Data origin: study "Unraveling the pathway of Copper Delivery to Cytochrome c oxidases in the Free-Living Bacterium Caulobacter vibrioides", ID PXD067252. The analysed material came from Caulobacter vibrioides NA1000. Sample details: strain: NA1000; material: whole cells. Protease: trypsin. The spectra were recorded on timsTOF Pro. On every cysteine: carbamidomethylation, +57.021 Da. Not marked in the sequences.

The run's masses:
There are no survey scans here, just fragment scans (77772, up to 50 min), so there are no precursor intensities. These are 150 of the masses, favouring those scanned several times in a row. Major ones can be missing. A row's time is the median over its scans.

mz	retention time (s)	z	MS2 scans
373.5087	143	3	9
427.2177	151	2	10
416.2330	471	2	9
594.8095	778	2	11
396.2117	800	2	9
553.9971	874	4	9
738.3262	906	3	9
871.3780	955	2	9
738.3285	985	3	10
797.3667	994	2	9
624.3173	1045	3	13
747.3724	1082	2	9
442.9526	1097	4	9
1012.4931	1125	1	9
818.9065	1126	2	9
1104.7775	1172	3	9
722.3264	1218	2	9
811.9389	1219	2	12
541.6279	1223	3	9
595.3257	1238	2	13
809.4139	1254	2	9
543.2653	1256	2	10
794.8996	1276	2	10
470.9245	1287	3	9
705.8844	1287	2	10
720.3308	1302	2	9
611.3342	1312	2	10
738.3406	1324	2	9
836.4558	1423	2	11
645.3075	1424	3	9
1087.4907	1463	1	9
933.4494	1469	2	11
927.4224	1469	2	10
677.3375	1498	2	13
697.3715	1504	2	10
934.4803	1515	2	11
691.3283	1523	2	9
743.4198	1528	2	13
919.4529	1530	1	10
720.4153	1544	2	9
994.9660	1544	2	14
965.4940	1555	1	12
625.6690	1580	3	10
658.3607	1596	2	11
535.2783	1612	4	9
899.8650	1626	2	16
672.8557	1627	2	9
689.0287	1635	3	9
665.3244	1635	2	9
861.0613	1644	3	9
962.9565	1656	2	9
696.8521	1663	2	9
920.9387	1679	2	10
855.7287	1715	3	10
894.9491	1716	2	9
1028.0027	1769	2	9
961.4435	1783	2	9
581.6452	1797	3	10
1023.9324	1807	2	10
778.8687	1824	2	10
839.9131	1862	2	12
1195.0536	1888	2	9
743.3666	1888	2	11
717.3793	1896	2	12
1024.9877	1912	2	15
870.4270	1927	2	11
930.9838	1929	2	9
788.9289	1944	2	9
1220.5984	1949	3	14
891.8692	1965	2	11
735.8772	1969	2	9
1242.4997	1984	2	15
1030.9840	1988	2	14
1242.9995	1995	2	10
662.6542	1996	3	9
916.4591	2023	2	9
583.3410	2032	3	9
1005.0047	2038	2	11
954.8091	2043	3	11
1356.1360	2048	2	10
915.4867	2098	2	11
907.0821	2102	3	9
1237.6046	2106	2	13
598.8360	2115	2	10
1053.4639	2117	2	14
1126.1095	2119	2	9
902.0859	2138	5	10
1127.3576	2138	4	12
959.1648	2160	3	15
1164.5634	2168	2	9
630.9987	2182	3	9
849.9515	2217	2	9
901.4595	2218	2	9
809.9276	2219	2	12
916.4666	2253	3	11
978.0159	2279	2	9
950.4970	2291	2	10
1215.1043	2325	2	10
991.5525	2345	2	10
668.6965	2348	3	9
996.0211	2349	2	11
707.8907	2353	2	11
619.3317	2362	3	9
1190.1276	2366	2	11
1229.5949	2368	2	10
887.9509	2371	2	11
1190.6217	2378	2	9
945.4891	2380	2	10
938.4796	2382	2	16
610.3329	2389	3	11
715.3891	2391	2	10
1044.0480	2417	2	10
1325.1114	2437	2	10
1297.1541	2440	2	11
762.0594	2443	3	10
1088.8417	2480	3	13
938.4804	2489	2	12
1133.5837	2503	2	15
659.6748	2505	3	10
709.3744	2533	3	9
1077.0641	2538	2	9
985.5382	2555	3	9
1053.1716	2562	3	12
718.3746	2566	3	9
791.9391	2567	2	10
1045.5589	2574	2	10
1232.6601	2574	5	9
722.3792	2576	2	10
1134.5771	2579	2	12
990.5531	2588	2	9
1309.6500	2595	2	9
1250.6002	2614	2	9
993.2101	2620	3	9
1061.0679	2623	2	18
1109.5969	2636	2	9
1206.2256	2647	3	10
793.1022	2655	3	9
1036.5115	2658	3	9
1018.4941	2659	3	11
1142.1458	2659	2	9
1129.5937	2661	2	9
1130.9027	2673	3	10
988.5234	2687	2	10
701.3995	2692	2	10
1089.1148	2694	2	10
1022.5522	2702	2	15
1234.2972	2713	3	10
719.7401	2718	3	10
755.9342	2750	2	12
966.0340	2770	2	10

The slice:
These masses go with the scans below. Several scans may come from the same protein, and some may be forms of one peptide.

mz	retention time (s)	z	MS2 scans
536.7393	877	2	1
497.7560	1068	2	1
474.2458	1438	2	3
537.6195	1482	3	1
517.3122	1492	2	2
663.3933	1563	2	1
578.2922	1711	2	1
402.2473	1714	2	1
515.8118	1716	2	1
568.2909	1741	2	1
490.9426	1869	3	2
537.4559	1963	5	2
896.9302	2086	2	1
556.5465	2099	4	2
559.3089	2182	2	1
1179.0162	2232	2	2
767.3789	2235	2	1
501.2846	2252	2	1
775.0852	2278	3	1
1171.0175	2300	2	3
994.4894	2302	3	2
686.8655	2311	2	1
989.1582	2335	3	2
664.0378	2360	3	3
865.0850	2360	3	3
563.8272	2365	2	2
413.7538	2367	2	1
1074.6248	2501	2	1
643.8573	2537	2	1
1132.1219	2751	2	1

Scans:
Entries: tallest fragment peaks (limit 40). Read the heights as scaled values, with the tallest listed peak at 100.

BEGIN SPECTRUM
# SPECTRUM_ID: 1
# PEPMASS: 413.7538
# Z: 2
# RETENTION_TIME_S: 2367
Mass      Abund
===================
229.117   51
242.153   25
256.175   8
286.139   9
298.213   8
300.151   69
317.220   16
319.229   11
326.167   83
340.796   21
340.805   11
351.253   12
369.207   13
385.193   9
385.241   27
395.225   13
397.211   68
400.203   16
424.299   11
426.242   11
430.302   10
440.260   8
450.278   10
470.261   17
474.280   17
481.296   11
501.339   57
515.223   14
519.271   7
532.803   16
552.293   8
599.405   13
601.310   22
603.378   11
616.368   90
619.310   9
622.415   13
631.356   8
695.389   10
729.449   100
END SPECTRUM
Candidates, best first: {"PLDAILGK": 0.99}
From: Low-affinity zinc transport protein (CCNA_00323, A0A0H3C3B1)
Assignments: 729.449 -> y7 | 616.368 -> y6 | 326.167 -> b3 | 397.211 -> b4 | 501.339 -> y5 | 229.117 -> internal LD | 317.220 -> y3 | 430.302 -> y4 | 298.213 -> internal AIL

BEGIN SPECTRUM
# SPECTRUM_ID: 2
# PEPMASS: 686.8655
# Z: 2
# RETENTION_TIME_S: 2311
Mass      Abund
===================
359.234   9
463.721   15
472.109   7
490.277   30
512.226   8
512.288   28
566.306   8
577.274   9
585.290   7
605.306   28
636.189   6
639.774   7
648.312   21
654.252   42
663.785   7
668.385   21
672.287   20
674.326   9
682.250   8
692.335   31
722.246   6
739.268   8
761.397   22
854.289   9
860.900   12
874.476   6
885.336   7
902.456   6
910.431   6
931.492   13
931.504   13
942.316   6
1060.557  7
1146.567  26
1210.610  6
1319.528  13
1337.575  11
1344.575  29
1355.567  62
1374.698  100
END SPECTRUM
Candidates, best first: {"LEAQGLLASEWR": 0.90}
From: PadR-family transcriptional regulator (CCNA_03064, A0A0H3CBB0)
Assignments: 761.397 -> y6 | 648.312 -> y5 | 931.504 -> y8 | 577.274 -> y4 | 874.476 -> y7

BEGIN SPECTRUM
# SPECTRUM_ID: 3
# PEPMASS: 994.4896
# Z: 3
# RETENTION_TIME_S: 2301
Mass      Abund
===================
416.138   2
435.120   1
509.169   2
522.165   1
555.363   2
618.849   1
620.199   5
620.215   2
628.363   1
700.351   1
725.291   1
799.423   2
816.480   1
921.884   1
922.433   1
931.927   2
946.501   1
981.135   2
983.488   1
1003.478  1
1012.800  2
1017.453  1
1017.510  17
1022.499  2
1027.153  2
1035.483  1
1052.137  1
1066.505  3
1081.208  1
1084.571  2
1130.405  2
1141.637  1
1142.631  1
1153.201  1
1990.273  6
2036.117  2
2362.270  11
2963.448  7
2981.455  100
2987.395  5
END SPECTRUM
Candidates, best first: {"M(+15.99)GDDGQPVFQSNHAGGILGGISSGQPIVAR": 0.60}
From: Chorismate synthase (aroC, B8H3W7), if the peptide is right
Assignments: 2981.455 -> p | 2362.270 -> y24 | 620.199 -> b6 | 555.363 -> y5 | 435.120 -> b4 | 1142.631 -> y12 M+1 | 1141.637 -> y12

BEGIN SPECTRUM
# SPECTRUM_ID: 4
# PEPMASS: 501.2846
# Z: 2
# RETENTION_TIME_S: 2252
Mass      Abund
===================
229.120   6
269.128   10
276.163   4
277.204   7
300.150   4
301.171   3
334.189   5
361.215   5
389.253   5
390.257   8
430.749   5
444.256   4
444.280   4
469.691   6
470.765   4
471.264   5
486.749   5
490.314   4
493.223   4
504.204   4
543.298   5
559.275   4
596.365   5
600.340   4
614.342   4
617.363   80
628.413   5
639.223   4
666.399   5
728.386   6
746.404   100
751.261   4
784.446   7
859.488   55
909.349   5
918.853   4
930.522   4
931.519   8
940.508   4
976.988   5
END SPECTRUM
Candidates, best first: {"AALEDLLTR": 0.99}
From: GntR family transcriptional regulator (B7Z12_02685, A0A258DDB3)
Assignments: 746.404 -> y6 | 617.363 -> y5 | 859.488 -> y7 | 728.386 -> y6-H2O | 229.120 -> internal DL | 389.253 -> y3 | 276.163 -> y2 | 930.522 -> y8 | 600.340 -> y5-NH3

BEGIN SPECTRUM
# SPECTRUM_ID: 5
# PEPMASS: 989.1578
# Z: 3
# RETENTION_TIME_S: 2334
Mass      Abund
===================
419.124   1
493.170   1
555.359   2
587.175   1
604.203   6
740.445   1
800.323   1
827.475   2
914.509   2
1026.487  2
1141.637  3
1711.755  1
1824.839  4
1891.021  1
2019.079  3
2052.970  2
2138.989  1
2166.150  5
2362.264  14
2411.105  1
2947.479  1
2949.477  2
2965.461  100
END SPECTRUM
Candidates, best first: {"MGDDGQPVFQSNHAGGILGGISSGQPIVAR": 0.90}
From: Chorismate synthase (aroC, B8H3W7)
Assignments: 2965.461 -> p | 2362.264 -> y24 | 604.203 -> b6 | 2166.150 -> y22 | 1824.839 -> b18 | 1141.637 -> y12 | 2019.079 -> y21 | 914.509 -> y9 | 1026.487 -> b21 2+ | 555.359 -> y5 | 827.475 -> y8 | 740.445 -> y7 | 419.124 -> b4 | 1891.021 -> y20 | 2138.989 -> b22 | 800.323 -> b8 | 2411.105 -> b25 | 1711.755 -> b17 | 587.175 -> b6-NH3

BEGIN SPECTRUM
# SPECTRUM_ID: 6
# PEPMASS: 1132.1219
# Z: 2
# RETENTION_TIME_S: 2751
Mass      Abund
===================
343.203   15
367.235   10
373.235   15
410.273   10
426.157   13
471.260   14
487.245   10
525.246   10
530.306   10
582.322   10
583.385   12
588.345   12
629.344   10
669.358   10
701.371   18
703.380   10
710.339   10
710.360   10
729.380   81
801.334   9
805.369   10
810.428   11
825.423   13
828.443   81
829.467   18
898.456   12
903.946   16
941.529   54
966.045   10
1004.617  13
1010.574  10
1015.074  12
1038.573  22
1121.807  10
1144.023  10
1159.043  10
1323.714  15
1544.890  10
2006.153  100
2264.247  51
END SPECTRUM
Candidates, best first: {"TVALASGEVIPYDFLVLATGAR": 0.60}
From: Phenylpropionate dioxygenase ferredoxin reductase subunit (CCNA_03640, A0A0H3CFH7), if the peptide is right
Assignments: 828.443 -> b9 | 729.380 -> b8 | 941.529 -> b10 | 1038.573 -> b11 | 588.345 -> y6 | 810.428 -> b9-H2O | 367.235 -> b4-H2O | 582.322 -> b7-H2O

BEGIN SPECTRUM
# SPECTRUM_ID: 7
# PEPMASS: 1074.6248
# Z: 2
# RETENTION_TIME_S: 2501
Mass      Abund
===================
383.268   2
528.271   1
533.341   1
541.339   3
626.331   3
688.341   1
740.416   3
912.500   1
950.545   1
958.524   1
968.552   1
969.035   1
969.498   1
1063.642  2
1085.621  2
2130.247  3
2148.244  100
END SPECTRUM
Candidates, best first: {"IVLIGDEPLLPYQRPPLSK": 0.90}
From: Phenylpropionate dioxygenase ferredoxin reductase subunit (CCNA_03640, A0A0H3CFH7)
Assignments: 2148.244 -> p | 740.416 -> b7 | 541.339 -> y5 | 1085.621 -> y9 | 1063.642 -> b10 | 950.545 -> b9 | 968.552 -> y17 2+

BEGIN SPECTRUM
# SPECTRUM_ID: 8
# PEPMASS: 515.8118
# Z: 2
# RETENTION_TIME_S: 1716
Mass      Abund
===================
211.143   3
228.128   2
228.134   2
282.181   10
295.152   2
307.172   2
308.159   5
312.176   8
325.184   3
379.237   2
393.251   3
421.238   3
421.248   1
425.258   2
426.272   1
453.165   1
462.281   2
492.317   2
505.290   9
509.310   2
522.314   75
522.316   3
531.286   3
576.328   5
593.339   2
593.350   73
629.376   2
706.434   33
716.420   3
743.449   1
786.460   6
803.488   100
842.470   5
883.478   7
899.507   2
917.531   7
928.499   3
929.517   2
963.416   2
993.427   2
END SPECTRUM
Candidates, best first: {"INPLAPIHR": 0.99}
From: Low-affinity zinc transport protein (CCNA_00323, A0A0H3C3B1)
Assignments: 803.488 -> y7 | 522.314 -> y4 | 593.350 -> y5 | 706.434 -> y6 | 282.181 -> internal PLA | 505.290 -> y4-NH3 | 312.176 -> y2 | 917.531 -> y8 | 786.460 -> y7-NH3 | 308.159 -> b3-NH3 | 576.328 -> y5-NH3 | 325.184 -> b3 | 211.143 -> internal PL | 425.258 -> y3 | 228.134 -> b2 | 295.152 -> y2-NH3 | 629.376 -> internal PLAPIH | 509.310 -> b5 | 307.172 -> b3-H2O | 492.317 -> internal PLAPI | 421.248 -> b4-NH3

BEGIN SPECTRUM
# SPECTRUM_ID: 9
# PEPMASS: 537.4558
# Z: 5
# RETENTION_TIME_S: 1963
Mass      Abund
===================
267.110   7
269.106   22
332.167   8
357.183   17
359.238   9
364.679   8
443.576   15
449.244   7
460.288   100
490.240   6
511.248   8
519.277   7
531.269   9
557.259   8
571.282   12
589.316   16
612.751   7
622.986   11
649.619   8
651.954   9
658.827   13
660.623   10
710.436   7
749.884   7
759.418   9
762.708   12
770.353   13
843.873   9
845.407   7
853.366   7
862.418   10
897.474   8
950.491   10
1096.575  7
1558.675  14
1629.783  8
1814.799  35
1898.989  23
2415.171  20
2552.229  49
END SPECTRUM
Candidates, best first: {"MHEEEEIRGEDADREFHLTIAR": 0.90}
From: GntR family transcriptional regulator (B7Z12_02685, A0A258DDB3)
Assignments: 460.288 -> y4 | 2552.229 -> y21 | 1898.989 -> y16 | 269.106 -> b2 | 2415.171 -> y20 | 443.576 -> y11 3+ | 762.708 -> y19 3+ | 359.238 -> y3 | 1629.783 -> y14 | 511.248 -> y21 5+ | 267.110 -> internal HE | 710.436 -> y6

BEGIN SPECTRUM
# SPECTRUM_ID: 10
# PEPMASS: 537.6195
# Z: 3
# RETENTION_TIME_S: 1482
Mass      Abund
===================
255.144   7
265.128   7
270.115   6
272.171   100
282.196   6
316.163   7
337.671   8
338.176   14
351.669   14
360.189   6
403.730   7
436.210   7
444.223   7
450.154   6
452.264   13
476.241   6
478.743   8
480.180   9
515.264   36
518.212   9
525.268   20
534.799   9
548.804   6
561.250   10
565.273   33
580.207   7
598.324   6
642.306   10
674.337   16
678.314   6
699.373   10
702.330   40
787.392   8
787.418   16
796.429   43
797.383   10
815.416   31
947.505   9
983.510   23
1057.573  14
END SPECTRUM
Candidates, best first: {"IAHDQHLPALAGDPR": 0.65, "IAHDQHLPAIAGDPR": 0.35}
From: D-galactose 1-dehydrogenase (CCNA_01018, A0A0H3C753)
Assignments under the best match: 272.171 -> y2 | 796.429 -> y8 | 702.330 -> b6 | 515.264 -> y5 | 565.273 -> b5 | 815.416 -> b7 | 983.510 -> b9 | 525.268 -> internal PALAGD | 674.337 -> a6 | 787.418 -> a7 | 351.669 -> b6 2+ | 699.373 -> y7 | 518.212 -> internal HDQH | 255.144 -> y2-NH3 | 444.223 -> y4 | 548.804 -> b10 2+ | 476.241 -> y13 3+

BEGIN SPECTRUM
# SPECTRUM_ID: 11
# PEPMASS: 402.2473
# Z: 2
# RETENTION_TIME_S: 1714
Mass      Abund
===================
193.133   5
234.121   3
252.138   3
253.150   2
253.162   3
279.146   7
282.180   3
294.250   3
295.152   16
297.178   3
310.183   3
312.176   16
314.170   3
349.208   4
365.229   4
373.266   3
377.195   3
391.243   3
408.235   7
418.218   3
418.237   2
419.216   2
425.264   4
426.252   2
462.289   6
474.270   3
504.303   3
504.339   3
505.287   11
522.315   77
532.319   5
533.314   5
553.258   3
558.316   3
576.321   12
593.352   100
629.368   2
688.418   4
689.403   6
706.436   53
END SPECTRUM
Against scan 8, this peptide measures about 227.13 Da lighter. The peaks in common include that scan's y2, y3, y4, y5 and y6. Moved by the same mass: that scan's b5 to 282.180 (b3 here).
Candidates, best first: {"PLAPIHR": 0.99}
From: Low-affinity zinc transport protein (CCNA_00323, A0A0H3C3B1)
Assignments: 593.352 -> y5 | 522.315 -> y4 | 706.436 -> y6 | 295.152 -> y2-NH3 | 312.176 -> y2 | 576.321 -> y5-NH3 | 505.287 -> y4-NH3 | 408.235 -> y3-NH3 | 689.403 -> y6-NH3 | 193.133 -> b2-H2O | 425.264 -> y3 | 297.178 -> y5 2+ | 282.180 -> b3 | 504.303 -> y4-H2O | 629.368 -> b6 | 253.150 -> y4-NH3 2+

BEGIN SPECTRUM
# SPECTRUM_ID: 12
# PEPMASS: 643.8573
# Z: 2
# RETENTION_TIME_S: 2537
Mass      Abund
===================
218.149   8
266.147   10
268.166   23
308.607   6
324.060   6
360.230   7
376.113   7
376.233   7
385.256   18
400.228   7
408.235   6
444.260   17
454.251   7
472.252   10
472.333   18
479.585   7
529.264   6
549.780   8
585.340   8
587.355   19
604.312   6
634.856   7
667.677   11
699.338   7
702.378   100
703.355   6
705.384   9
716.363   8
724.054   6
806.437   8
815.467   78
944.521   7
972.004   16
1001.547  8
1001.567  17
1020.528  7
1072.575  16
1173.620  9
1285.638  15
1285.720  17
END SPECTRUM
Candidates, best first: {"ITAWLN(+0.98)DLLAR": 0.99}
From: Low-affinity zinc transport protein (CCNA_00323, A0A0H3C3B1)
Assignments: 702.378 -> y6 | 815.467 -> y7 | 268.166 -> b3-H2O | 587.355 -> y5 | 472.333 -> y4 | 444.260 -> a4 | 1072.575 -> y9 | 472.252 -> b4 | 1173.620 -> y10 | 585.340 -> b5 | 1001.547 -> y8 | 634.856 -> p-H2O 2+ | 454.251 -> b4-H2O | 408.235 -> y7 2+

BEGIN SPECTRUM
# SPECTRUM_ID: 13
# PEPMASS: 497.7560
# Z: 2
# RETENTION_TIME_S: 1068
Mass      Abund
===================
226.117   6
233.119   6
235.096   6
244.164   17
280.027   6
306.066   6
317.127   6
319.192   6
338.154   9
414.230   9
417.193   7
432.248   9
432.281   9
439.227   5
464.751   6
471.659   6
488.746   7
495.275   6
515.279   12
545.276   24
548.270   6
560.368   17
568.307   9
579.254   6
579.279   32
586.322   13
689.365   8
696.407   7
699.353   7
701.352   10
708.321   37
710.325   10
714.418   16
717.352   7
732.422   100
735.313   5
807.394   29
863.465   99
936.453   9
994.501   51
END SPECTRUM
Candidates, best first: {"MMGDKITAK": 0.99}
From: Biotin carboxylase (CCNA_01961, A0A0H3CAS3)
Assignments: 732.422 -> y7 | 863.465 -> y8 | 994.501 -> p | 560.368 -> y5 | 714.418 -> y7-H2O | 432.281 -> y4 | 414.230 -> internal GDKI | 488.746 -> p-H2O 2+ | 235.096 -> a2 | 319.192 -> y3

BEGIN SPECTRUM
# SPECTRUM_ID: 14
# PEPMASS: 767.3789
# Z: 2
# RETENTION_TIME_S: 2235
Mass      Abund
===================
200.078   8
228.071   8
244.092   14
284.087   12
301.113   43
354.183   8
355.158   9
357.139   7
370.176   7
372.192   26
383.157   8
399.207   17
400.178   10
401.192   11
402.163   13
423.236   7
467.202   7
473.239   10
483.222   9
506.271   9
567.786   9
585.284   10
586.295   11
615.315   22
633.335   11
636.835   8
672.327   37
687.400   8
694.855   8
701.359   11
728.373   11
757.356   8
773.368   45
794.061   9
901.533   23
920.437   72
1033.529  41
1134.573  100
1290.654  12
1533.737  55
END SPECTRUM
Candidates, best first: {"DQGVTLFTSWHSR": 0.99}
From: D-galactose 1-dehydrogenase (CCNA_01018, A0A0H3C753)
Assignments: 1134.573 -> y9 | 920.437 -> y7 | 1533.737 -> p | 773.368 -> y6 | 301.113 -> b3 | 1033.529 -> y8 | 672.327 -> y5 | 399.207 -> y3 | 244.092 -> b2 | 284.087 -> b3-NH3 | 1290.654 -> y11 | 701.359 -> y12-NH3 2+ | 585.284 -> y4 | 400.178 -> b4 | 483.222 -> b5-H2O | 567.786 -> y9 2+ | 383.157 -> b4-NH3 | 636.835 -> y11-H2O 2+

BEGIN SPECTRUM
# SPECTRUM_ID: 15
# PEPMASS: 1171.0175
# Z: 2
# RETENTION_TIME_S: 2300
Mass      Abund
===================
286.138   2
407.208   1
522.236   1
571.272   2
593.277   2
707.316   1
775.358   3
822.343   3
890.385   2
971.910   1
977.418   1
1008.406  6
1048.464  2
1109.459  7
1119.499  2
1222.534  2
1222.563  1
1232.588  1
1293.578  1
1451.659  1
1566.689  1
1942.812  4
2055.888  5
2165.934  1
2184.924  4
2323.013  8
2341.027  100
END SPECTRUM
Candidates, best first: {"GVEIGDGFDSAALTGEDNADTMR": 0.99}
From: Chorismate synthase (aroC, B8H3W7)
Assignments: 2341.027 -> p | 1109.459 -> y10 | 1008.406 -> y9 | 2055.888 -> y20 | 1942.812 -> y19 | 2184.924 -> y21 | 822.343 -> y7 | 775.358 -> b8 | 1119.499 -> b12 | 1222.534 -> y11 | 571.272 -> b6 | 593.277 -> y5 | 286.138 -> b3 | 890.385 -> b9 | 1048.464 -> b11 | 977.418 -> b10 | 407.208 -> y3 | 707.316 -> y6 | 1293.578 -> y12 | 1232.588 -> b13 | 1566.689 -> y15 | 522.236 -> y4 | 1451.659 -> y14 | 971.910 -> y19 2+

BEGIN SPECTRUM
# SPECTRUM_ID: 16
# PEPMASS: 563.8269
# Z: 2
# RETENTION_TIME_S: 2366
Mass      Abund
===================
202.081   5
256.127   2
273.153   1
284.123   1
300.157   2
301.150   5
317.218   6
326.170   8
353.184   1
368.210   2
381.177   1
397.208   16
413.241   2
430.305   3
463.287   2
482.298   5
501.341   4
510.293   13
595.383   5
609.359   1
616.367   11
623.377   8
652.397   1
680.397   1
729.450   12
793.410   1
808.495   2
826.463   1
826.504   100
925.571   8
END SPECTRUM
Against scan 1, this peptide measures about 300.15 Da heavier. The peaks in common include scan 1's y3, y4, y5, y6 and y7.
Candidates, best first: {"SNVPLDAILGK": 0.99}
From: Low-affinity zinc transport protein (CCNA_00323, A0A0H3C3B1)
Assignments: 826.504 -> y8 | 397.208 -> internal PLDA | 510.293 -> internal PLDAI | 729.450 -> y7 | 616.367 -> y6 | 623.377 -> internal PLDAIL | 326.170 -> internal PLD | 925.571 -> y9 | 317.218 -> y3 | 202.081 -> b2 | 301.150 -> b3 | 501.341 -> y5 | 430.305 -> y4 | 463.287 -> y9 2+ | 413.241 -> internal LDAI | 300.157 -> internal LDA | 808.495 -> y8-H2O | 284.123 -> b3-NH3 | 273.153 -> a3 | 793.410 -> b8-NH3 | 381.177 -> b4-NH3

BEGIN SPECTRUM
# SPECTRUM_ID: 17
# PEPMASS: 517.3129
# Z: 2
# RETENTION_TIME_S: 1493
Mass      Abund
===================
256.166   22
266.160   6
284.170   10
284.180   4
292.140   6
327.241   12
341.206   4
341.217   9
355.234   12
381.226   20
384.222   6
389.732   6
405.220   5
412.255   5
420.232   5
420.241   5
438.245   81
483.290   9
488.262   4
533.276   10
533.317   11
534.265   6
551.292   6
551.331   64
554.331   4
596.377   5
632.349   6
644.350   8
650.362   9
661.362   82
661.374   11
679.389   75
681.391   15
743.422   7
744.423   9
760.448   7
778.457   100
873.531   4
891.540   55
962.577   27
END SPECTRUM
Candidates, best first: {"AALVQIGPHK": 0.99}
From: Chorismate synthase (aroC, B8H3W7)
Assignments: 778.457 -> y7 | 438.245 -> y4 | 679.389 -> y6 | 551.331 -> y5 | 891.540 -> y8 | 962.577 -> y9 | 256.166 -> b3 | 381.226 -> y3 | 355.234 -> b4 | 327.241 -> a4 | 284.170 -> y2 | 341.217 -> internal LVQ | 483.290 -> b5 | 292.140 -> internal GPH | 389.732 -> y7 2+ | 266.160 -> y2-H2O | 412.255 -> internal ALVQ | 596.377 -> b6

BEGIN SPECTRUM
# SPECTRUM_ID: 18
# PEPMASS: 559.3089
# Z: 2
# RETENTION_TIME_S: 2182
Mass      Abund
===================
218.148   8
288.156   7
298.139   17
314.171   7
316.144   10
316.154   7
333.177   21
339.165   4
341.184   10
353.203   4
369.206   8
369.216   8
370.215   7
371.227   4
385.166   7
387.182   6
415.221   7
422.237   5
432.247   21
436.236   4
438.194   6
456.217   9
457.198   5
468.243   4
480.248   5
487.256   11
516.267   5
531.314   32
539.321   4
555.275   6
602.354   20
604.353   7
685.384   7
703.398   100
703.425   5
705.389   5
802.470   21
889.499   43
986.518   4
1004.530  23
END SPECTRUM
Candidates, best first: {"LDSVTAVVDAK": 0.99}
From: Low-affinity zinc transport protein (CCNA_00323, A0A0H3C3B1)
Assignments: 703.398 -> y7 | 889.499 -> y9 | 531.314 -> y5 | 1004.530 -> y10 | 333.177 -> y3 | 802.470 -> y8 | 432.247 -> y4 | 602.354 -> y6 | 298.139 -> b3-H2O | 218.148 -> y2 | 288.156 -> a3 | 415.221 -> b4 | 685.384 -> y7-H2O | 314.171 -> internal VVD | 316.154 -> b3 | 516.267 -> b5 | 986.518 -> y10-H2O | 371.227 -> internal VTAV

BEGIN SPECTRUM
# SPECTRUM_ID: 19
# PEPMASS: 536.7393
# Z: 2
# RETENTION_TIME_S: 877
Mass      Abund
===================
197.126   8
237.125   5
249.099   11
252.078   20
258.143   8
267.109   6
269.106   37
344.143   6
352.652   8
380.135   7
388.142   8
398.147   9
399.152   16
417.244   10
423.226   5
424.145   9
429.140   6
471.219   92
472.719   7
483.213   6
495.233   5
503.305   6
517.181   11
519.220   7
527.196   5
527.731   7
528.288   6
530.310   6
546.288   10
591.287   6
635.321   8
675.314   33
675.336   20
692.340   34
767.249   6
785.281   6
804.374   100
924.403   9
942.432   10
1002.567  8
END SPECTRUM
Candidates, best first: {"MHEEEEIR": 0.99}
From: GntR family transcriptional regulator (B7Z12_02685, A0A258DDB3)
Assignments: 804.374 -> y6 | 471.219 -> y7 2+ | 269.106 -> b2 | 675.336 -> y5 | 249.099 -> internal HE-H2O | 517.181 -> internal EEEE | 417.244 -> y3 | 546.288 -> y4 | 398.147 -> b3 | 924.403 -> y7-NH3 | 527.731 -> p-H2O 2+ | 380.135 -> b3-H2O | 785.281 -> b6 | 267.109 -> internal HE | 528.288 -> y4-H2O | 527.196 -> b4

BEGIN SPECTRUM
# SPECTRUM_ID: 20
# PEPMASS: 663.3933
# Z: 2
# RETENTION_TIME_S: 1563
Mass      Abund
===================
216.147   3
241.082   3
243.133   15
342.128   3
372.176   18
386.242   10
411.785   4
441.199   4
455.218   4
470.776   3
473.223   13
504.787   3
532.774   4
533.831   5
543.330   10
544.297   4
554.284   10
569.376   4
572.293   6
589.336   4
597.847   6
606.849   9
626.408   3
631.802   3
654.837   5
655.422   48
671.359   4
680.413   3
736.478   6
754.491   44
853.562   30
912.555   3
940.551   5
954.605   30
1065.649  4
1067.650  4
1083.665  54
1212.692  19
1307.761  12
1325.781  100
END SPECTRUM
Candidates, best first: {"LEETVVIRPAAK": 0.99}
From: Methane oxygenase, PmoA family (CCNA_01600, A0A0H3C711)
Assignments: 1325.781 -> p | 655.422 -> y6 | 754.491 -> y7 | 954.605 -> y9 | 853.562 -> y8 | 1212.692 -> y11 | 372.176 -> b3 | 243.133 -> b2 | 473.223 -> b4 | 386.242 -> y4 | 554.284 -> b5-H2O | 606.849 -> y11 2+ | 572.293 -> b5 | 597.847 -> y11-H2O 2+ | 940.551 -> b8 | 671.359 -> b6 | 1065.649 -> y10-H2O | 544.297 -> a5 | 455.218 -> b4-H2O | 470.776 -> b8 2+ | 912.555 -> a8

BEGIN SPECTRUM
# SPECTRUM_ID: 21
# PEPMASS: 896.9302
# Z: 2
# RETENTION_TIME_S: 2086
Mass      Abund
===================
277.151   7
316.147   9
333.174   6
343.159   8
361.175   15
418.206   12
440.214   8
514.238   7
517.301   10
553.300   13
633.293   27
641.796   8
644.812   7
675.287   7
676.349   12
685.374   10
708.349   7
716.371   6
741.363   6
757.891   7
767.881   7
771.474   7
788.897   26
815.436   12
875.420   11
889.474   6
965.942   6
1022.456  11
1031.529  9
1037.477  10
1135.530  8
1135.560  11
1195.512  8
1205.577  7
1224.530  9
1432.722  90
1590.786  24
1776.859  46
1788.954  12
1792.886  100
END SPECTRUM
Candidates, best first: {"TTGTPISLM(+15.99)IENTDQR": 0.90}
From: Chorismate synthase (aroC, B8H3W7)
Assignments: 1432.722 -> y12 | 633.293 -> y5 | 1590.786 -> y14 | 361.175 -> b4 | 553.300 -> b6-H2O | 418.206 -> y3 | 1022.456 -> y8 | 875.420 -> y7 | 1031.529 -> b10 | 440.214 -> b5-H2O | 1135.530 -> y9 | 343.159 -> b4-H2O | 708.349 -> y12-NH3 2+ | 333.174 -> a4

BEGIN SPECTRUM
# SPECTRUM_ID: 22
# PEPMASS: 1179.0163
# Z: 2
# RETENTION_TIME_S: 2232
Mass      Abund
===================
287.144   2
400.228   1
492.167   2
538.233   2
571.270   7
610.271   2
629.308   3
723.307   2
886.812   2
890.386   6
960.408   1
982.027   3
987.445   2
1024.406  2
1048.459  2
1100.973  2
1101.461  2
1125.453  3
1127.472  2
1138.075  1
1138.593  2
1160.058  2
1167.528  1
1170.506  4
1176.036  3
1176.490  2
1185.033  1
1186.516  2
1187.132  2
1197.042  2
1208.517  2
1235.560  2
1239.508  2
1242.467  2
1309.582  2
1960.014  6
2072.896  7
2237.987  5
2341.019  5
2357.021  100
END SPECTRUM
Relative to scan 15, the neutral mass is about 16.00 Da heavier. Shared peaks include that scan's b6, b9 and b11. Shifted by that mass: that scan's y4 to 538.233, y6 to 723.307, y9 to 1024.406, y10 to 1125.453, y12 to 1309.582.
Candidates, best first: {"GVEIGDGFDSAALTGEDNADTM(+15.99)R": 0.90}
From: Chorismate synthase (aroC, B8H3W7)
Assignments: 2357.021 -> p | 571.270 -> b6 | 890.386 -> b9 | 1170.506 -> p-NH3 2+ | 1125.453 -> y10 | 538.233 -> y4 | 723.307 -> y6 | 1309.582 -> y12 | 1048.459 -> b11 | 1024.406 -> y9 | 1100.973 -> y21 2+ | 960.408 -> y9-CH4SO

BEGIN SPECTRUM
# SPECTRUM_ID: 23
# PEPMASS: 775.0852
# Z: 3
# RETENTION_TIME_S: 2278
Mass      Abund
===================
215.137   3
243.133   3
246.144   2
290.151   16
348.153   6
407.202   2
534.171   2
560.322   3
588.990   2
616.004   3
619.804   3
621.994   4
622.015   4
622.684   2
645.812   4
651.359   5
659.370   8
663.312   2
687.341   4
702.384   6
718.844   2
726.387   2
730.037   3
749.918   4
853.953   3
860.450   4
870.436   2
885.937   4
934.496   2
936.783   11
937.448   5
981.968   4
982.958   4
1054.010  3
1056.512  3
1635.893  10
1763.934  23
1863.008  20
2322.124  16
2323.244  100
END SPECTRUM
Candidates, best first: {"FAEIVGAHGFTFIGPKPEHIR": 0.90}
From: Biotin carboxylase (CCNA_01961, A0A0H3CAS3)
Assignments: 2323.244 -> p | 1763.934 -> y16 | 1863.008 -> y17 | 1635.893 -> y14 | 659.370 -> y18 3+ | 702.384 -> y19 3+ | 348.153 -> b3 | 651.359 -> y5 | 749.918 -> y13 2+ | 853.953 -> y15 2+

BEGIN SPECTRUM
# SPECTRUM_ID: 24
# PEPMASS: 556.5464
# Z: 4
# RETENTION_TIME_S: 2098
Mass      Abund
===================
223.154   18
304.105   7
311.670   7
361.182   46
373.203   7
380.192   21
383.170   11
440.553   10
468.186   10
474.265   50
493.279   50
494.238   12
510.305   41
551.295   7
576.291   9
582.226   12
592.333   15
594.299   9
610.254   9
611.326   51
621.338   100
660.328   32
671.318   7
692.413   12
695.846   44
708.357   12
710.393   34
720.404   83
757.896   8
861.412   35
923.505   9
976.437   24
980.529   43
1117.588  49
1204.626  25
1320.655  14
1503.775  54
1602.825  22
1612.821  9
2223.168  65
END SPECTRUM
Candidates, best first: {"HIELQVIADSHGNVVHLGER": 0.99}
From: Biotin carboxylase (CCNA_01961, A0A0H3CAS3)
Assignments: 621.338 -> b5 | 720.404 -> b6 | 2223.168 -> p | 1503.775 -> y14 | 611.326 -> y5 | 474.265 -> y4 | 493.279 -> b4 | 1117.588 -> y10 | 361.182 -> y3 | 695.846 -> y13 2+ | 980.529 -> y9 | 710.393 -> y6 | 660.328 -> y12 2+ | 1204.626 -> y11 | 1602.825 -> y15 | 380.192 -> b3 | 223.154 -> a2 | 692.413 -> a6 | 440.553 -> y12 3+ | 1612.821 -> b15 | 594.299 -> y5-NH3 | 923.505 -> y8 | 373.203 -> y10 3+

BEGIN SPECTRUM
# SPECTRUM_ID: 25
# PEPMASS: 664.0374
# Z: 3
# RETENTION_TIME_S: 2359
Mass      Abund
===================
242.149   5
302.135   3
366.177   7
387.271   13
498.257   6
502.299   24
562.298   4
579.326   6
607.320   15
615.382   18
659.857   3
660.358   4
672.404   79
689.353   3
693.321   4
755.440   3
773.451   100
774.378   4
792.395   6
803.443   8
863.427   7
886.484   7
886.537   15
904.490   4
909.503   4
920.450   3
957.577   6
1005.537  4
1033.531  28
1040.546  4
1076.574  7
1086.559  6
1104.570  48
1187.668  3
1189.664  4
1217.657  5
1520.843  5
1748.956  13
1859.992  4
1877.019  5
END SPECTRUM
Candidates, best first: {"LQVEHPVTEAITGIDLVR": 0.99}
From: Biotin carboxylase (CCNA_01961, A0A0H3CAS3)
Assignments: 773.451 -> y7 | 672.404 -> y6 | 1104.570 -> b10 | 1033.531 -> b9 | 502.299 -> y4 | 615.382 -> y5 | 607.320 -> b5 | 886.537 -> y8 | 1748.956 -> y16 | 387.271 -> y3 | 803.443 -> b7 | 1076.574 -> a10 | 366.177 -> internal VEH | 886.484 -> b8-H2O | 579.326 -> a5 | 957.577 -> y9 | 1086.559 -> b10-H2O | 498.257 -> internal PVTEA | 1520.843 -> y14 | 1217.657 -> b11 | 242.149 -> b2 | 1877.019 -> y17 | 1859.992 -> y17-NH3 | 1189.664 -> a11 | 904.490 -> b8 | 1005.537 -> a9 | 660.358 -> b12 2+ M+1 | 659.857 -> b12 2+ | 1187.668 -> y11 | 755.440 -> y7-H2O | 302.135 -> internal TEA

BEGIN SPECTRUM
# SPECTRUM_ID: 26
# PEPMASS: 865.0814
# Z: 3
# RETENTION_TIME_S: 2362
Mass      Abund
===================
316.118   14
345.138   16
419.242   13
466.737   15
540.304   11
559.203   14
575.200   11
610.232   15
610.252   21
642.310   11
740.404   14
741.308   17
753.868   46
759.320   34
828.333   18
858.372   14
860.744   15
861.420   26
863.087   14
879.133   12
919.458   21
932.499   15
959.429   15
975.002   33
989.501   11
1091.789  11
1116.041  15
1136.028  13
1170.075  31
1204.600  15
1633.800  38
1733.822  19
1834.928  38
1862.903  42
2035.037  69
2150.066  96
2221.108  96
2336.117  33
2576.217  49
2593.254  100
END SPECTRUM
Candidates, best first: {"GEADADSLSLKPAGWYADNNVMLR": 0.90}
From: Phenylpropionate dioxygenase ferredoxin reductase subunit (CCNA_03640, A0A0H3CFH7)
Assignments: 2150.066 -> y19 | 2221.108 -> y20 | 2035.037 -> y18 | 753.868 -> y13 2+ | 1834.928 -> y16 | 759.320 -> b8 | 2336.117 -> y21 | 861.420 -> y7 | 828.333 -> b9-H2O | 741.308 -> b8-H2O | 466.737 -> y8 2+ | 959.429 -> b10 | 559.203 -> b6 | 419.242 -> y3

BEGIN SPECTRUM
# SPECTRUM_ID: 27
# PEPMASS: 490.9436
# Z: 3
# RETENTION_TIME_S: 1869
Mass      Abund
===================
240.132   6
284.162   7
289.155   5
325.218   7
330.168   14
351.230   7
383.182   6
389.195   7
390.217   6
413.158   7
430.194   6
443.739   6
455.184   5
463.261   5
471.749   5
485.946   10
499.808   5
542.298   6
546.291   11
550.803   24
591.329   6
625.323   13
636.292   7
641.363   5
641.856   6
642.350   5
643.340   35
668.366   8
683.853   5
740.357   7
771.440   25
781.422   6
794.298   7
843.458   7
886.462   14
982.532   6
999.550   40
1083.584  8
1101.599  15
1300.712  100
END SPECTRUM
Candidates, best first: {"GISLTLDKPVDGQK": 0.99}
From: Low-affinity zinc transport protein (CCNA_00323, A0A0H3C3B1)
Assignments: 1300.712 -> y12 | 999.550 -> y9 | 643.340 -> y6 | 771.440 -> y7 | 550.803 -> y10 2+ | 330.168 -> internal TLD | 886.462 -> y8 | 625.323 -> y6-H2O | 546.291 -> y5 | 1083.584 -> y10-NH3 | 982.532 -> y9-NH3 | 430.194 -> y4-NH3 | 443.739 -> y8 2+ | 641.856 -> y12-H2O 2+ | 240.132 -> b3-H2O | 542.298 -> y10-NH3 2+ | 642.350 -> y12-NH3 2+

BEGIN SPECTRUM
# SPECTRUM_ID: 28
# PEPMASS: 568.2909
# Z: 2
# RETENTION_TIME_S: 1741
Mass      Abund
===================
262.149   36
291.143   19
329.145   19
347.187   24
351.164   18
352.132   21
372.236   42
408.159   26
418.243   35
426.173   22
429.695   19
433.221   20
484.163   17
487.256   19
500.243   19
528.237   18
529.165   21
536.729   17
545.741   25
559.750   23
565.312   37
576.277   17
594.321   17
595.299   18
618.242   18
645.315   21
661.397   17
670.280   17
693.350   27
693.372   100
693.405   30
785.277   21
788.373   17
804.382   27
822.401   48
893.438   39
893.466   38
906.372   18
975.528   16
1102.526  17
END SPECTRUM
Candidates, best first: {"ELAEQFGVSR": 0.99}
From: GntR family transcriptional regulator (B7Z12_02685, A0A258DDB3)
Assignments: 693.372 -> y6 | 822.401 -> y7 | 893.438 -> y8 | 565.312 -> y5 | 262.149 -> y2 | 418.243 -> y4 | 347.187 -> y6 2+ | 329.145 -> internal AEQ

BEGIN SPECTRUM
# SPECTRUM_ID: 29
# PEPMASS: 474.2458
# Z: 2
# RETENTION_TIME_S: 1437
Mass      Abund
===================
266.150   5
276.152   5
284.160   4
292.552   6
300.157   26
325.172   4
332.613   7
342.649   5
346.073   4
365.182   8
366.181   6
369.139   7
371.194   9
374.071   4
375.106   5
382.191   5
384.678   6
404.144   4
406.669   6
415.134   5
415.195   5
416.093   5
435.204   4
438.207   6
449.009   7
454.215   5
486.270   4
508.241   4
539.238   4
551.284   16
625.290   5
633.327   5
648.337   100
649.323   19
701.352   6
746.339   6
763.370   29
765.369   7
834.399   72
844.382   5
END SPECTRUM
Candidates, best first: {"LADPSVSMK": 0.99}
From: Phenylpropionate dioxygenase ferredoxin reductase subunit (CCNA_03640, A0A0H3CFH7)
Assignments: 648.337 -> y6 | 834.399 -> y8 | 763.370 -> y7 | 300.157 -> b3 | 551.284 -> y5 | 371.194 -> internal PSVS | 365.182 -> y3 | 746.339 -> y7-NH3 | 382.191 -> y7 2+ | 266.150 -> internal PSV-H2O | 284.160 -> internal PSV

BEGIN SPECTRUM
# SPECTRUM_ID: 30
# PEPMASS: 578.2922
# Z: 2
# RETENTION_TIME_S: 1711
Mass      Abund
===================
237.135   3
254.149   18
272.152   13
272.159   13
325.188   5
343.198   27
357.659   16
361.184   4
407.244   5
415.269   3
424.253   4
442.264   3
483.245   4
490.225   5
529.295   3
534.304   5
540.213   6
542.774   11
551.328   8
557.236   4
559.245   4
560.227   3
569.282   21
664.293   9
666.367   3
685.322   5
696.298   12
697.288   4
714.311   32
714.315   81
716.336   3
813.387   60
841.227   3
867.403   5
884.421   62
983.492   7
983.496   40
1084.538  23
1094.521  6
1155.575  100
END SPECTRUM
Candidates, best first: {"ATVAVHSEADR": 0.99}
From: Biotin carboxylase (CCNA_01961, A0A0H3CAS3)
Assignments: 1155.575 -> p | 714.315 -> y6 | 884.421 -> y8 | 813.387 -> y7 | 343.198 -> b4 | 1084.538 -> y10 | 569.282 -> p-H2O 2+ | 254.149 -> b3-H2O | 357.659 -> y6 2+ | 272.159 -> b3 | 696.298 -> y6-H2O | 542.774 -> y10 2+ | 983.492 -> y9 | 325.188 -> b4-H2O | 867.403 -> y8-NH3 | 490.225 -> y4 | 361.184 -> y3 | 697.288 -> y6-NH3 | 483.245 -> y9-H2O 2+ | 424.253 -> b5-H2O | 559.245 -> y5-H2O | 560.227 -> y5-NH3 | 237.135 -> internal VH | 442.264 -> b5 | 666.367 -> b7

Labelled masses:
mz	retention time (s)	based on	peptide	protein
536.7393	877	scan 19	MHEEEEIR	GntR family transcriptional regulator (A0A258DDB3)
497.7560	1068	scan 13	MMGDKITAK	Biotin carboxylase (A0A0H3CAS3)
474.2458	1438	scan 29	LADPSVSMK	Phenylpropionate dioxygenase ferredoxin reductase subunit (A0A0H3CFH7)
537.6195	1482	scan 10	IAHDQHLPALAGDPR (I or L uncertain)	D-galactose 1-dehydrogenase (A0A0H3C753)
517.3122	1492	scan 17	AALVQIGPHK	aroC
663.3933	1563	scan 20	LEETVVIRPAAK	Methane oxygenase, PmoA family (A0A0H3C711)
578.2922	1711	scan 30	ATVAVHSEADR	Biotin carboxylase (A0A0H3CAS3)
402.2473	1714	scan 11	PLAPIHR	Low-affinity zinc transport protein (A0A0H3C3B1)
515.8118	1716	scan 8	INPLAPIHR	Low-affinity zinc transport protein (A0A0H3C3B1)
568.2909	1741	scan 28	ELAEQFGVSR	GntR family transcriptional regulator (A0A258DDB3)
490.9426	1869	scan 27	GISLTLDKPVDGQK	Low-affinity zinc transport protein (A0A0H3C3B1)
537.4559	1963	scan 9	MHEEEEIRGEDADREFHLTIAR	GntR family transcriptional regulator (A0A258DDB3)
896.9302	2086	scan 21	TTGTPISLM(+15.99)IENTDQR	aroC
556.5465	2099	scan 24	HIELQVIADSHGNVVHLGER	Biotin carboxylase (A0A0H3CAS3)
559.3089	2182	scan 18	LDSVTAVVDAK	Low-affinity zinc transport protein (A0A0H3C3B1)
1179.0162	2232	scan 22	GVEIGDGFDSAALTGEDNADTM(+15.99)R	aroC
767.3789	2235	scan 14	DQGVTLFTSWHSR	D-galactose 1-dehydrogenase (A0A0H3C753)
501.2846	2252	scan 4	AALEDLLTR	GntR family transcriptional regulator (A0A258DDB3)
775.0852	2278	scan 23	FAEIVGAHGFTFIGPKPEHIR	Biotin carboxylase (A0A0H3CAS3)
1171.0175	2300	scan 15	GVEIGDGFDSAALTGEDNADTMR	aroC
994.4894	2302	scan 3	M(+15.99)GDDGQPVFQSNHAGGILGGISSGQPIVAR (uncertain)	aroC, if the peptide is right
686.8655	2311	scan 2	LEAQGLLASEWR	PadR-family transcriptional regulator (A0A0H3CBB0)
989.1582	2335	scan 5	MGDDGQPVFQSNHAGGILGGISSGQPIVAR	aroC
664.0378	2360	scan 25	LQVEHPVTEAITGIDLVR	Biotin carboxylase (A0A0H3CAS3)
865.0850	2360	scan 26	GEADADSLSLKPAGWYADNNVMLR	Phenylpropionate dioxygenase ferredoxin reductase subunit (A0A0H3CFH7)
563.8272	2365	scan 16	SNVPLDAILGK	Low-affinity zinc transport protein (A0A0H3C3B1)
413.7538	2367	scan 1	PLDAILGK	Low-affinity zinc transport protein (A0A0H3C3B1)
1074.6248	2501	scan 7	IVLIGDEPLLPYQRPPLSK	Phenylpropionate dioxygenase ferredoxin reductase subunit (A0A0H3CFH7)
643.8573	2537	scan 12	ITAWLN(+0.98)DLLAR	Low-affinity zinc transport protein (A0A0H3C3B1)
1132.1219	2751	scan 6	TVALASGEVIPYDFLVLATGAR (uncertain)	Phenylpropionate dioxygenase ferredoxin reductase subunit (A0A0H3CFH7), if the peptide is right

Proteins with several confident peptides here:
- Scans 1, 8, 11, 12, 16, 18 and 27: 7 peptides of Low-affinity zinc transport protein (CCNA_00323, A0A0H3C3B1). These scans cover residues 126-136, 181-189, 193-203 and 272-296 of its 365 residues.
- Scans 4, 9, 19 and 28: 4 peptides of GntR family transcriptional regulator (B7Z12_02685, A0A258DDB3). These scans cover residues 35-44 and 117-147 of its 249 residues.
- Scans 5, 15, 17, 21 and 22: 4 peptides of Chorismate synthase (aroC, B8H3W7). These scans cover residues 82-97, 158-167 and 247-299 of its 372 residues. Scan 3 may belong here too.
- Scans 7, 26 and 29: 3 peptides of Phenylpropionate dioxygenase ferredoxin reductase subunit (CCNA_03640, A0A0H3CFH7). These scans cover residues 36-54, 59-82 and 400-408 of its 412 residues. Scan 6 may belong here too.
- Scans 10 and 14: 2 peptides of D-galactose 1-dehydrogenase (CCNA_01018, A0A0H3C753). These scans cover residues 12-26 and 107-119 of its 307 residues.
- Scans 13, 23, 24, 25 and 30: 5 peptides of Biotin carboxylase (CCNA_01961, A0A0H3CAS3). These scans cover residues 27-37, 91-120, 208-227 and 292-309 of its 448 residues.